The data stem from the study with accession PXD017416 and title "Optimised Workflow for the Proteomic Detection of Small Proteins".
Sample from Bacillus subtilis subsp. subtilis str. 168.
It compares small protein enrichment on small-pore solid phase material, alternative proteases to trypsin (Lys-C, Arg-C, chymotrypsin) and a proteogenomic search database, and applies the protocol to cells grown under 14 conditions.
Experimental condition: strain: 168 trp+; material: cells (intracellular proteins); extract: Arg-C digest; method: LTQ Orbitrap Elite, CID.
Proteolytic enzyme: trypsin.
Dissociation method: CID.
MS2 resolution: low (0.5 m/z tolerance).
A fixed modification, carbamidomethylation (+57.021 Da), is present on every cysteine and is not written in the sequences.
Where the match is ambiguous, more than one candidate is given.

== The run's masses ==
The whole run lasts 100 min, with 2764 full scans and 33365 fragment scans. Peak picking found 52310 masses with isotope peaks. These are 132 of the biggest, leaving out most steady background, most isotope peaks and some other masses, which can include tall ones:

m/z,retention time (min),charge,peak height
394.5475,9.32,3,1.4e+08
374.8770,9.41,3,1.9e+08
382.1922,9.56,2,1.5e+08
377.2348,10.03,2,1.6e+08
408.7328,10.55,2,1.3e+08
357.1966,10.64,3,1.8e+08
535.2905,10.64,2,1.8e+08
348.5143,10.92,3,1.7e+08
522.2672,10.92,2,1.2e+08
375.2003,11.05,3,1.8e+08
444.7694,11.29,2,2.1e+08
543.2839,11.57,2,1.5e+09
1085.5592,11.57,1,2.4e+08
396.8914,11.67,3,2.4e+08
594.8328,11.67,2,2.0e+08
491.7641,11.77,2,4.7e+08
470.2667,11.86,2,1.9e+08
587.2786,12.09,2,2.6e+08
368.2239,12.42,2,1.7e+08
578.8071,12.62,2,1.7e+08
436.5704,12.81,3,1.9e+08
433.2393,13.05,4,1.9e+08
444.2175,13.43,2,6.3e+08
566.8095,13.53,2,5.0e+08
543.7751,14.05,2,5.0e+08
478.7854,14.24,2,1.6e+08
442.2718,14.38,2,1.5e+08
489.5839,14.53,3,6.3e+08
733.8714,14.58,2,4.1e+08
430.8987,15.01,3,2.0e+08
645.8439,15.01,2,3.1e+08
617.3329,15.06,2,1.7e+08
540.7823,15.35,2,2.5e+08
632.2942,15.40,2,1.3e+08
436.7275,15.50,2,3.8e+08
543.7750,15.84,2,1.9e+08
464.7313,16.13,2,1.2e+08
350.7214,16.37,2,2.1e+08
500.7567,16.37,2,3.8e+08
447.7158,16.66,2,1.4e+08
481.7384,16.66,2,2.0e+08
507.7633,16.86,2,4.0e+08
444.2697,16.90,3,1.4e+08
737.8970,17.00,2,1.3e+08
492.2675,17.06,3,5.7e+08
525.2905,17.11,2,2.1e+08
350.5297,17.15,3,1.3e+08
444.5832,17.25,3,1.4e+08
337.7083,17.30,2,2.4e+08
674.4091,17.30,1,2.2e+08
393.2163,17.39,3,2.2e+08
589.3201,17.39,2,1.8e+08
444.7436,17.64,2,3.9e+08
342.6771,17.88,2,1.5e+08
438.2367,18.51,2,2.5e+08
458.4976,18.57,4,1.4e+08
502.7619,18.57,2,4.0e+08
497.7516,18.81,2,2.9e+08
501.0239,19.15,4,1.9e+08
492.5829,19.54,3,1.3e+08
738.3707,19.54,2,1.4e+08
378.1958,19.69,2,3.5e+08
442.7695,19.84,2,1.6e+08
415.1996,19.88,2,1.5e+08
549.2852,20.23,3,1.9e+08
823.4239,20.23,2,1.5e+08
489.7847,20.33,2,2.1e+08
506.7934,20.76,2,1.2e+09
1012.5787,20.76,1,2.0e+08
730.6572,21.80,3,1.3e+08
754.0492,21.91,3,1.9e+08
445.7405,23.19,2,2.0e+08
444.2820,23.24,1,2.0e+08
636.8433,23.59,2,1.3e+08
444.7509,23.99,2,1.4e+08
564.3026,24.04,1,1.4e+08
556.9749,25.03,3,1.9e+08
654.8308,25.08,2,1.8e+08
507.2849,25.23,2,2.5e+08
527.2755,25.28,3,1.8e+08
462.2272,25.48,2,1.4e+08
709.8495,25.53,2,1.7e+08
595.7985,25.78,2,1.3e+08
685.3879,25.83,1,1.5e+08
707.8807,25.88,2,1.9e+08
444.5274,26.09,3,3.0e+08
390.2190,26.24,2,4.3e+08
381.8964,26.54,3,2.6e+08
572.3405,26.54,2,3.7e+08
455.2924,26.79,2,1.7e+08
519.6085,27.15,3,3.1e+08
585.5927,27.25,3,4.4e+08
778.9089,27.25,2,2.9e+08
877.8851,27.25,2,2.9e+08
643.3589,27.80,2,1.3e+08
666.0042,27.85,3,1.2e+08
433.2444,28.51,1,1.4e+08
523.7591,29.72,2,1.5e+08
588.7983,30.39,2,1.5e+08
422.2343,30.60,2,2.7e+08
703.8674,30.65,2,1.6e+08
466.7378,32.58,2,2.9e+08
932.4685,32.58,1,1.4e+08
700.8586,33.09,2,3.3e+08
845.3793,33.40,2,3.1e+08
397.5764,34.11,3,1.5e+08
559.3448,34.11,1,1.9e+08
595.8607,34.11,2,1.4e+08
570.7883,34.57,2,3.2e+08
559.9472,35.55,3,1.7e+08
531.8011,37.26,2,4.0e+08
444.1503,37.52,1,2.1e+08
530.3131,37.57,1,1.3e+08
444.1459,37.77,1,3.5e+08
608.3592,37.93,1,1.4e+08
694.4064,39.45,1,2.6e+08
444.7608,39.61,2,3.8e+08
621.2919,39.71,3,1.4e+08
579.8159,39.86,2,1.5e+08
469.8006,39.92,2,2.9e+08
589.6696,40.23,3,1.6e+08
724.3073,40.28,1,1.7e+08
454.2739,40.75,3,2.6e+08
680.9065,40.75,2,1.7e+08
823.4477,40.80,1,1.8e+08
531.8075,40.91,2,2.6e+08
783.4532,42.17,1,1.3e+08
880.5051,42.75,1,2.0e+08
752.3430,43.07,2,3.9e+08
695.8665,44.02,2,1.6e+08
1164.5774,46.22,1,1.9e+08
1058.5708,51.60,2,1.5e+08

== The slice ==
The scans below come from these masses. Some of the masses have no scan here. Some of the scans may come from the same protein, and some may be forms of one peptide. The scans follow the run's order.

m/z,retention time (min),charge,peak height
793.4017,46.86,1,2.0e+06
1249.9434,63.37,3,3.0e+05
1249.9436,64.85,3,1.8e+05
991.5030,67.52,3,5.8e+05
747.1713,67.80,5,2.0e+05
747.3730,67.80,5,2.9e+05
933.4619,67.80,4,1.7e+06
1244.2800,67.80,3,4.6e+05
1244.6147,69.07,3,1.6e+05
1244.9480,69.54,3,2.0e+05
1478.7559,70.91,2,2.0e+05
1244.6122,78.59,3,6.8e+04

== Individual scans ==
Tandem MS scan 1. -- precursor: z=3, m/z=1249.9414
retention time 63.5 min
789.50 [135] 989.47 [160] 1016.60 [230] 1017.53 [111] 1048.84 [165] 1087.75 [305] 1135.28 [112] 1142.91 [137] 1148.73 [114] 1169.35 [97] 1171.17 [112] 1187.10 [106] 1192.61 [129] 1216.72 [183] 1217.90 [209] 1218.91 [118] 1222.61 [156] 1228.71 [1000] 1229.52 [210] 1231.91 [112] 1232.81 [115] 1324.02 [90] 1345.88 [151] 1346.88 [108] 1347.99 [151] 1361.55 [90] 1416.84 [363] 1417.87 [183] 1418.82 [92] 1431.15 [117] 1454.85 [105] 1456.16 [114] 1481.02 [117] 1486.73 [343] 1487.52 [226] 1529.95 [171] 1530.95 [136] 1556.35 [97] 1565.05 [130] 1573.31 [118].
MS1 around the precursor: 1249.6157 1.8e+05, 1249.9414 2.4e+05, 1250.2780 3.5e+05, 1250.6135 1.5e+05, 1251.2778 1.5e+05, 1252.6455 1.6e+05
Match: GMAEMQKGGVIM[Oxidation]DVINAEQ[Deamidated]AKIAEEAGAVAVMALER (tentative) or GMAEMQKGGVIM[Oxidation]DVIN[Deamidated]AEQAKIAEEAGAVAVMALER (speculative)
The doubt is over which residue is modified.
Fragment ions for the first candidate:
- 789.50: y7
- 1016.60: y10
- 1087.75: y11
- 1216.72: y12
- 1345.88: y13
- 1416.84: y14
- 1529.95: y15
- 1324.02: y25++
- 1486.73: y29++
- 989.47: b10
- 1431.15: b28++
- 1556.35: b31-H2O++
- 1017.53: y10 13C
- 1346.88: y13 13C
- 1417.87: y14 13C
- 1530.95: y15 13C

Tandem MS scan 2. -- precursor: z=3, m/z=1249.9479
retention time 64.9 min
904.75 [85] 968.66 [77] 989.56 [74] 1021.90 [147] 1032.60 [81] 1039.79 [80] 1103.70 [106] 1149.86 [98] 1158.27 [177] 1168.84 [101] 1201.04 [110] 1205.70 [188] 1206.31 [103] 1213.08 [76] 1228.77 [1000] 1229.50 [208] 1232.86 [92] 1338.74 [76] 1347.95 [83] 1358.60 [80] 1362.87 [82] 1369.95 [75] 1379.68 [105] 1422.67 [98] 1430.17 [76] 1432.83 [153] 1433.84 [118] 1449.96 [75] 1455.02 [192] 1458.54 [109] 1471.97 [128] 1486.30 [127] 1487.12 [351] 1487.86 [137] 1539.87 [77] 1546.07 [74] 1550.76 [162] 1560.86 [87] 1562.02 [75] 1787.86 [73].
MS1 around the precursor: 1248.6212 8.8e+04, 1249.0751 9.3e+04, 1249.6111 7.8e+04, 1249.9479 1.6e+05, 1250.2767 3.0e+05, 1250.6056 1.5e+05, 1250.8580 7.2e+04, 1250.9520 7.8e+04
Match: GMAEMQKGGVIMDVINAEQAKIAEEAGAVAVM[Oxidation]ALER picked at isotope +1 (tentative) or GMAEMQKGGVIMDVINAEQ[Deamidated]AKIAEEAGAVAVM[Oxidation]ALER (speculative) or GMAEMQKGGVIMDVIN[Deamidated]AEQAKIAEEAGAVAVM[Oxidation]ALER (speculative) or GMAEMQ[Deamidated]KGGVIMDVINAEQAKIAEEAGAVAVM[Oxidation]ALER (speculative)
Fragment ions for the first candidate:
- 1032.60: y10
- 1103.70: y11
- 1232.86: y12
- 1432.83: y14
- 1546.07: y15
- 1379.68: y26++
- 1486.30: y29++
- 1550.76: y30++
- 989.56: b10
- 1560.86: b15
- 1158.27: b22++
- 1358.60: b26++
- 1422.67: b28++
- 1471.97: b29++
- 1205.70: a12
- 1433.84: y14 13C
- 1562.02: b15 13C

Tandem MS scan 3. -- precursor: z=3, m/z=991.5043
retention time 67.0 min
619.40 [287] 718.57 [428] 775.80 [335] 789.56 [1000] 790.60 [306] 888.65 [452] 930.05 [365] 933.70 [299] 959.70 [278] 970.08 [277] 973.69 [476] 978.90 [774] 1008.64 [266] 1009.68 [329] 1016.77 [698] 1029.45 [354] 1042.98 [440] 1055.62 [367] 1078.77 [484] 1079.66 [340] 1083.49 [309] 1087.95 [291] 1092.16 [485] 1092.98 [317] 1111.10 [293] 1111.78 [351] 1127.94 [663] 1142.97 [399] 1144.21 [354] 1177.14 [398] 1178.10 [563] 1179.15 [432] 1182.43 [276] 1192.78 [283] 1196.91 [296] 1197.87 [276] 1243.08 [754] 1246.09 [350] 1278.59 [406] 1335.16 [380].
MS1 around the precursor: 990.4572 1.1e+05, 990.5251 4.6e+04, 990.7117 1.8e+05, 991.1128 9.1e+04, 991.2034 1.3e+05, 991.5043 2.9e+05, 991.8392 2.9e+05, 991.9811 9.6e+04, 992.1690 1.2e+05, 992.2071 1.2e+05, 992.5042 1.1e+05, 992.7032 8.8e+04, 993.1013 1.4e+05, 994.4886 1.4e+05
Match: GGVIM[Oxidation]DVINAEQ[Deamidated]AKIAEEAGAVAVMALER (tentative) or GGVIM[Oxidation]DVIN[Deamidated]AEQAKIAEEAGAVAVMALER (speculative)
The doubt is over which residue is modified.
Fragment ions for the first candidate:
- 619.40: y5
- 718.57: y6
- 789.56: y7
- 888.65: y8
- 959.70: y9
- 1016.77: y10
- 1087.95: y11
- 1192.78: y23++
- 1042.98: b21++
- 1243.08: b25++
- 1278.59: b26++
- 1335.16: b27++
- 970.08: b19-H2O++
- 790.60: y7 13C

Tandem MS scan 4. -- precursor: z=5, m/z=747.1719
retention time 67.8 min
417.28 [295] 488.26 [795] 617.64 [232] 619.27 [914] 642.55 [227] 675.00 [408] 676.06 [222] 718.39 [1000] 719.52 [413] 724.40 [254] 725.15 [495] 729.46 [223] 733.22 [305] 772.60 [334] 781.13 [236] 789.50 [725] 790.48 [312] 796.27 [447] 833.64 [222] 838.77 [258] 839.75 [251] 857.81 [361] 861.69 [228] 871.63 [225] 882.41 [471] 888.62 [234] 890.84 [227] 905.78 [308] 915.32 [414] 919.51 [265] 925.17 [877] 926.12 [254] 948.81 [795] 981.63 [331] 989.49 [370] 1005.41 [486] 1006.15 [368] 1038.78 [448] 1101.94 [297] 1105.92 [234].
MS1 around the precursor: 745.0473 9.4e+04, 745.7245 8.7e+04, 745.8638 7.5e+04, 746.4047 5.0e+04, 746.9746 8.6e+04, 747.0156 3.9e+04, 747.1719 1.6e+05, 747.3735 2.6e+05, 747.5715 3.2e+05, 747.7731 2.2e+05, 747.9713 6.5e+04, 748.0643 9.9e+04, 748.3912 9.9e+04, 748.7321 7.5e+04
Match: GMAEMQKGGVIMDVIN[Deamidated]AEQAKIAEEAGAVAVMALER (tentative) or GMAEMQKGGVIMDVINAEQ[Deamidated]AKIAEEAGAVAVMALER (speculative) or GMAEMQKGGVIMDVINAEQAKIAEEAGAVAVMALER picked at isotope +1 (speculative)
Fragment ions for the first candidate:
- 417.28: y3
- 488.26: y4
- 619.27: y5
- 718.39: y6
- 789.50: y7
- 888.62: y8
- 915.32: y26+++
- 989.49: b10
- 617.64: b12++
- 675.00: b13++
- 724.40: b14++
- 781.13: b15++
- 1101.94: b21++
- 925.17: b27+++
- 1105.92: b33+++
- 719.52: y6 13C
- 790.48: y7 13C

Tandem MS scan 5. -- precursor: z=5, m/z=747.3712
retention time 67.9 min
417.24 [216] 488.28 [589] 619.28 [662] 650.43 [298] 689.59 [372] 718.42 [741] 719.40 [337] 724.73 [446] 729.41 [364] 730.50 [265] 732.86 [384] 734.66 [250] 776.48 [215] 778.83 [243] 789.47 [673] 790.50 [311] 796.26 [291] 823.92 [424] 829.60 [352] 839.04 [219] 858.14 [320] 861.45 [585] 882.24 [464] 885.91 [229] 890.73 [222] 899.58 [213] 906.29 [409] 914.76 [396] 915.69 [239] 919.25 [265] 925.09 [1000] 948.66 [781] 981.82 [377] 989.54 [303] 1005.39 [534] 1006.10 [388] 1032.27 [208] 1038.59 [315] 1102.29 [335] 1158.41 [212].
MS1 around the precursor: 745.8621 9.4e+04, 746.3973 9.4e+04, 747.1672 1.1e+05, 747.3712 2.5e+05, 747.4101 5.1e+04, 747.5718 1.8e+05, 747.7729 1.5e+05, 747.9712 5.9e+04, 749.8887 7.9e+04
Match: GMAEMQKGGVIMDVIN[Deamidated]AEQAKIAEEAGAVAVMALER picked at isotope +1 (tentative) or GMAEMQKGGVIMDVINAEQ[Deamidated]AKIAEEAGAVAVMALER picked at isotope +1 (speculative) or GMAEMQ[Deamidated]KGGVIMDVIN[Deamidated]AEQAKIAEEAGAVAVMALER (speculative) or GMAEMQKGGVIMDVIN[Deamidated]AEQ[Deamidated]AKIAEEAGAVAVMALER (speculative)
Fragment ions for the first candidate:
- 417.24: y3
- 488.28: y4
- 619.28: y5
- 718.42: y6
- 789.47: y7
- 776.48: b7
- 989.54: b10
- 1102.29: b21++
- 906.29: b26+++
- 724.73: y21+++ or b14++
- 1158.41: y33+++ or b22++
- 719.40: y6 13C
- 790.50: y7 13C

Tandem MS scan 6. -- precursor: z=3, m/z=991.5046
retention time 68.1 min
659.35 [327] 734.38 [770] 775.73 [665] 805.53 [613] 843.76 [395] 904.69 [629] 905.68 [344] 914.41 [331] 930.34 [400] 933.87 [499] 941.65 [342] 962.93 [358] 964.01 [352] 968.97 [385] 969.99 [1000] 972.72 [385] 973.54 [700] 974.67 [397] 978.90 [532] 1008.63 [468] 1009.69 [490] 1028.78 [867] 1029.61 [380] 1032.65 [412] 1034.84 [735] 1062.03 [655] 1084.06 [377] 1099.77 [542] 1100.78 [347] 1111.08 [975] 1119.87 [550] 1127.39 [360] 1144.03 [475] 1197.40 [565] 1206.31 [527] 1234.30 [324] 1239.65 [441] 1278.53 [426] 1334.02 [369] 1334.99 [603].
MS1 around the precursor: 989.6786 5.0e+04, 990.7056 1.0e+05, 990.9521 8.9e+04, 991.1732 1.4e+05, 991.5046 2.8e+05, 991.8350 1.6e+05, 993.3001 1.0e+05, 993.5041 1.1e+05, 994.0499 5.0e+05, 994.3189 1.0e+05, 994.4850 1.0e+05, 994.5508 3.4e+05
Match: GGVIMDVINAEQAKIAEEAGAVAVM[Oxidation]ALER picked at isotope +1 (tentative) or GGVIMDVIN[Deamidated]AEQAKIAEEAGAVAVM[Oxidation]ALER (speculative)
The extra dalton could be deamidation or an isotope peak.
Fragment ions for the first candidate:
- 734.38: y6
- 805.53: y7
- 904.69: y8
- 1032.65: y10
- 1099.77: b11
- 1034.84: b21++
- 1084.06: b22++
- 1119.87: b23++
- 1278.53: b26++
- 1334.99: b27++
- 905.68: y8 13C
- 1100.78: b11 13C

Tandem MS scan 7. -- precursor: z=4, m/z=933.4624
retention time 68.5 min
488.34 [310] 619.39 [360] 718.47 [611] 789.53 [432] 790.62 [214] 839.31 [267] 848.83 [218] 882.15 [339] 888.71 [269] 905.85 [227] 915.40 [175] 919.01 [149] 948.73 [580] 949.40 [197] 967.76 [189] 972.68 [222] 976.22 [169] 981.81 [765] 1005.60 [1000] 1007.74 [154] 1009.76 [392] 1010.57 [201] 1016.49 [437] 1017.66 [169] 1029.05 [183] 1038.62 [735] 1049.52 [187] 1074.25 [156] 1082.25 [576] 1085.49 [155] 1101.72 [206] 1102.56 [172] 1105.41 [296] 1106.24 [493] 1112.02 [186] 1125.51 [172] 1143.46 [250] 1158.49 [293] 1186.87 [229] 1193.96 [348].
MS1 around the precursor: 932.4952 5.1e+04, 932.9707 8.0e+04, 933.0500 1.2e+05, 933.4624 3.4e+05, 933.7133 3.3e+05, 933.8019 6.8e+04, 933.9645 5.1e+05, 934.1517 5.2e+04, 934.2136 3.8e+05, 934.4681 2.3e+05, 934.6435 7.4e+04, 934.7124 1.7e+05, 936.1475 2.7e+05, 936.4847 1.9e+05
Match: GMAEMQKGGVIMDVINAEQAKIAEEAGAVAVMALER (good)
Fragment ions:
- 488.34: y4
- 619.39: y5
- 718.47: y6
- 789.53: y7
- 888.71: y8
- 1016.49: y10
- 1101.72: b21++
- 1193.96: b23++
- 839.31: b24+++
- 882.15: b25+++
- 905.85: b26+++
- 948.73: b28+++
- 981.81: b29+++
- 1005.60: b30+++
- 1038.62: b31+++
- 1082.25: b32+++
- 790.62: y7 13C
- 1017.66: y10 13C

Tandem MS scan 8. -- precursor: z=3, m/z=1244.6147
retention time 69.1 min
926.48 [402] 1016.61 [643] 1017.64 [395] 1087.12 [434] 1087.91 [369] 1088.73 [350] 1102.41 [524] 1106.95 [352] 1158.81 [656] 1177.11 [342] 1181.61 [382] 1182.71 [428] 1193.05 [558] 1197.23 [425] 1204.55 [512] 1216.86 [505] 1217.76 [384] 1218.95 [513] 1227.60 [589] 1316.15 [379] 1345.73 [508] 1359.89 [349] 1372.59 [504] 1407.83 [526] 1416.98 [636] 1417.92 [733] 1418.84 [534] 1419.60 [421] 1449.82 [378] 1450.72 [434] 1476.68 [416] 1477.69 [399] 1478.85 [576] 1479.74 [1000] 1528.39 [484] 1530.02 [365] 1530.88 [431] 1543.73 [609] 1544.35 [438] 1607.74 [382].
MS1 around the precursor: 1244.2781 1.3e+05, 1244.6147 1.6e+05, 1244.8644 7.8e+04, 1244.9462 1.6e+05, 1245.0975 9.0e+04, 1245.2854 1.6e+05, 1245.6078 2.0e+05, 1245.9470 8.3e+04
Match: GMAEMQKGGVIMDVINAEQ[Deamidated]AKIAEEAGAVAVMALER (speculative) or GMAEMQKGGVIMDVIN[Deamidated]AEQAKIAEEAGAVAVMALER (speculative) or GMAEMQKGGVIMDVINAEQAKIAEEAGAVAVMALER picked at isotope +1 (speculative)
Fragment ions for the first candidate:
- 1016.61: y10
- 1216.86: y12
- 1345.73: y13
- 1416.98: y14
- 1530.02: y15
- 1193.05: y23++
- 1316.15: y25++
- 1372.59: y26++
- 1450.72: y28++
- 1478.85: y29++
- 1158.81: b22++
- 1102.41: b21++ or b11
- 1017.64: y10 13C
- 1217.76: y12 13C
- 1530.88: y15 13C

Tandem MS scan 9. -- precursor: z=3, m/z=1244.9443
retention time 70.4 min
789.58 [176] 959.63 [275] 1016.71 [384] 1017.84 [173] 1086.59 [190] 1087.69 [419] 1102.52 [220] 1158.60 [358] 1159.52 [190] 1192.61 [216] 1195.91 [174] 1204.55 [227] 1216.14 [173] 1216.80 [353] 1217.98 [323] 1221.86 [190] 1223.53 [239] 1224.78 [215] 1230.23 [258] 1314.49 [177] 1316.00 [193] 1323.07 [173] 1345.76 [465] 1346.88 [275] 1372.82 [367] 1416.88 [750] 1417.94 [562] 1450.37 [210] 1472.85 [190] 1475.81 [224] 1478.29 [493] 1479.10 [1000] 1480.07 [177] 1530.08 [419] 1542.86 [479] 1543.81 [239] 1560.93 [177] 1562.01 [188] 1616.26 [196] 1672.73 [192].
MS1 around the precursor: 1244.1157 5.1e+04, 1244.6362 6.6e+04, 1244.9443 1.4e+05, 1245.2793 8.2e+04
Match: GMAEMQKGGVIMDVIN[Deamidated]AEQAKIAEEAGAVAVMALER picked at isotope +1 (tentative) or GMAEMQKGGVIMDVINAEQ[Deamidated]AKIAEEAGAVAVMALER picked at isotope +1 (speculative)
Fragment ions for the first candidate:
- 789.58: y7
- 959.63: y9
- 1016.71: y10
- 1087.69: y11
- 1216.80: y12
- 1345.76: y13
- 1416.88: y14
- 1530.08: y15
- 1086.59: y21++
- 1192.61: y23++
- 1316.00: y25++
- 1450.37: y28++
- 1479.10: y29++
- 1672.73: y32++
- 1560.93: b15
- 1323.07: b25++
- 1314.49: b25-H2O++
- 1102.52: b11 or b21++
- 1158.60: b22++ or y33+++
- 1542.86: y30++ or b15-H2O
- 1017.84: y10 13C
- 1217.98: y12 13C
- 1346.88: y13 13C
- 1417.94: y14 13C
- 1562.01: b15 13C

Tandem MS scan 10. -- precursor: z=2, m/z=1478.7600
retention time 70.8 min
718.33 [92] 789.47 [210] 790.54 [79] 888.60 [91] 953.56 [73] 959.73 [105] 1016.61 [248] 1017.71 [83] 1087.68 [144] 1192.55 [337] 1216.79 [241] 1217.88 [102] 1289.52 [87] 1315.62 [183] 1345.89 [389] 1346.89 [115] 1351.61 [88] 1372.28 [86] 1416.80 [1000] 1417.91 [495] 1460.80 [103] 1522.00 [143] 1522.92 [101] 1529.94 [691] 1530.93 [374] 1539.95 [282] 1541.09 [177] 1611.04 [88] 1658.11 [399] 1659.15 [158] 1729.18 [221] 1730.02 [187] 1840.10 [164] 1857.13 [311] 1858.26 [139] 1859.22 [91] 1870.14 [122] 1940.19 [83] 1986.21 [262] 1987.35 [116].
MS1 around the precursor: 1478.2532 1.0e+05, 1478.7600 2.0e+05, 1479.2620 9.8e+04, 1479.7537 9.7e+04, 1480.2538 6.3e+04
Match: GGVIMDVINAEQAKIAEEAGAVAVMALER picked at isotope +1 (tentative) or GGVIMDVIN[Deamidated]AEQAKIAEEAGAVAVMALER (tentative) or GGVIMDVINAEQ[Deamidated]AKIAEEAGAVAVMALER (speculative)
The extra dalton could be deamidation or an isotope peak.
Fragment ions for the first candidate:
- 789.47: y7
- 888.60: y8
- 959.73: y9
- 1016.61: y10
- 1087.68: y11
- 1216.79: y12
- 1345.89: y13
- 1416.80: y14
- 1529.94: y15
- 1658.11: y16
- 1729.18: y17
- 1857.13: y18
- 1986.21: y19
- 1192.55: y23++
- 1315.62: y25++
- 1539.95: b15
- 1611.04: b16
- 1940.19: b19
- 1840.10: y18-NH3
- 953.56: b10-NH3
- 1522.00: b15-H2O
- 790.54: y7 13C
- 1017.71: y10 13C
- 1217.88: y12 13C
- 1346.89: y13 13C
- 1417.91: y14 13C
- 1530.93: y15 13C
- 1541.09: b15 13C
- 1659.15: y16 13C
- 1730.02: y17 13C
- 1858.26: y18 13C
- 1987.35: y19 13C

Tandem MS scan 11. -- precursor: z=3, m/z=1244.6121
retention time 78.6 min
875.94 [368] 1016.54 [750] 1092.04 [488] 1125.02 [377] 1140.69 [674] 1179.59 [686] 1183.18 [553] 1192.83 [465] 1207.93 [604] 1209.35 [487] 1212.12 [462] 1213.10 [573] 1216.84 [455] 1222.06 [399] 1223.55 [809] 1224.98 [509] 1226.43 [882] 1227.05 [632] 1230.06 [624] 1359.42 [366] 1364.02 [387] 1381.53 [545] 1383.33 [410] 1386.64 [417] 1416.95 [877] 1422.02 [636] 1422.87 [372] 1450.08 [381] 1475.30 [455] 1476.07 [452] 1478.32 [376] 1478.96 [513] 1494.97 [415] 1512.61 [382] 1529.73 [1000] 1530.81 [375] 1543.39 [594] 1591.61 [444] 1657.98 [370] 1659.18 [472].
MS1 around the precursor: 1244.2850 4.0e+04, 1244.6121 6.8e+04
Match: GMAEMQKGGVIMDVINAEQAKIAEEAGAVAVMALER picked at isotope +1 (tentative) or GMAEMQKGGVIMDVINAEQ[Deamidated]AKIAEEAGAVAVMALER (speculative) or GMAEMQKGGVIMDVIN[Deamidated]AEQAKIAEEAGAVAVMALER (speculative) or GMAEMQ[Deamidated]KGGVIMDVINAEQAKIAEEAGAVAVMALER (speculative)
Fragment ions for the first candidate:
- 1016.54: y10
- 1216.84: y12
- 1416.95: y14
- 1529.73: y15
- 1657.98: y16
- 1450.08: y28++
- 1478.32: y29++
- 1386.64: b27++
- 1530.81: y15 13C
- 1659.18: y16 13C

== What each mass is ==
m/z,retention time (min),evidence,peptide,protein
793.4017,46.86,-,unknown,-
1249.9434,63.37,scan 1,GMAEMQKGGVIM[Oxidation]DVINAEQ[Deamidated]AKIAEEAGAVAVMALER (only a guess),"pdxS, if the peptide is right"
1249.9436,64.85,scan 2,GMAEMQKGGVIMDVINAEQAKIAEEAGAVAVM[Oxidation]ALER picked at isotope +1 (modification uncertain),pdxS
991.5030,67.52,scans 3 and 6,GGVIM[Oxidation]DVINAEQ[Deamidated]AKIAEEAGAVAVMALER (uncertain),"pdxS, if the peptide is right"
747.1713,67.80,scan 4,GMAEMQKGGVIMDVIN[Deamidated]AEQAKIAEEAGAVAVMALER (modification uncertain),pdxS
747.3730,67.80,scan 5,GMAEMQKGGVIMDVIN[Deamidated]AEQAKIAEEAGAVAVMALER picked at isotope +1 (modification uncertain),pdxS
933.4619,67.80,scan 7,GMAEMQKGGVIMDVINAEQAKIAEEAGAVAVMALER,pdxS
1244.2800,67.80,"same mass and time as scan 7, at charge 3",GMAEMQKGGVIMDVINAEQAKIAEEAGAVAVMALER,pdxS
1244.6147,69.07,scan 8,GMAEMQKGGVIMDVINAEQ[Deamidated]AKIAEEAGAVAVMALER (only a guess),"pdxS, if the peptide is right"
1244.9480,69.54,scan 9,GMAEMQKGGVIMDVIN[Deamidated]AEQAKIAEEAGAVAVMALER picked at isotope +1 (uncertain),"pdxS, if the peptide is right"
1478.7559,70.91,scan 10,GGVIMDVINAEQAKIAEEAGAVAVMALER picked at isotope +1 (uncertain),pdxS
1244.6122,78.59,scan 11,GMAEMQKGGVIMDVINAEQAKIAEEAGAVAVMALER picked at isotope +1 (modification uncertain),pdxS

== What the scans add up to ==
- Scans 2, 4, 5, 7, 10 and 11: 2 peptides of Pyridoxal 5'-phosphate synthase subunit PdxS (pdxS, P37527). These scans cover residues 12-47 of its 294 residues. Scans 1, 3, 6, 8 and 9 may belong here too.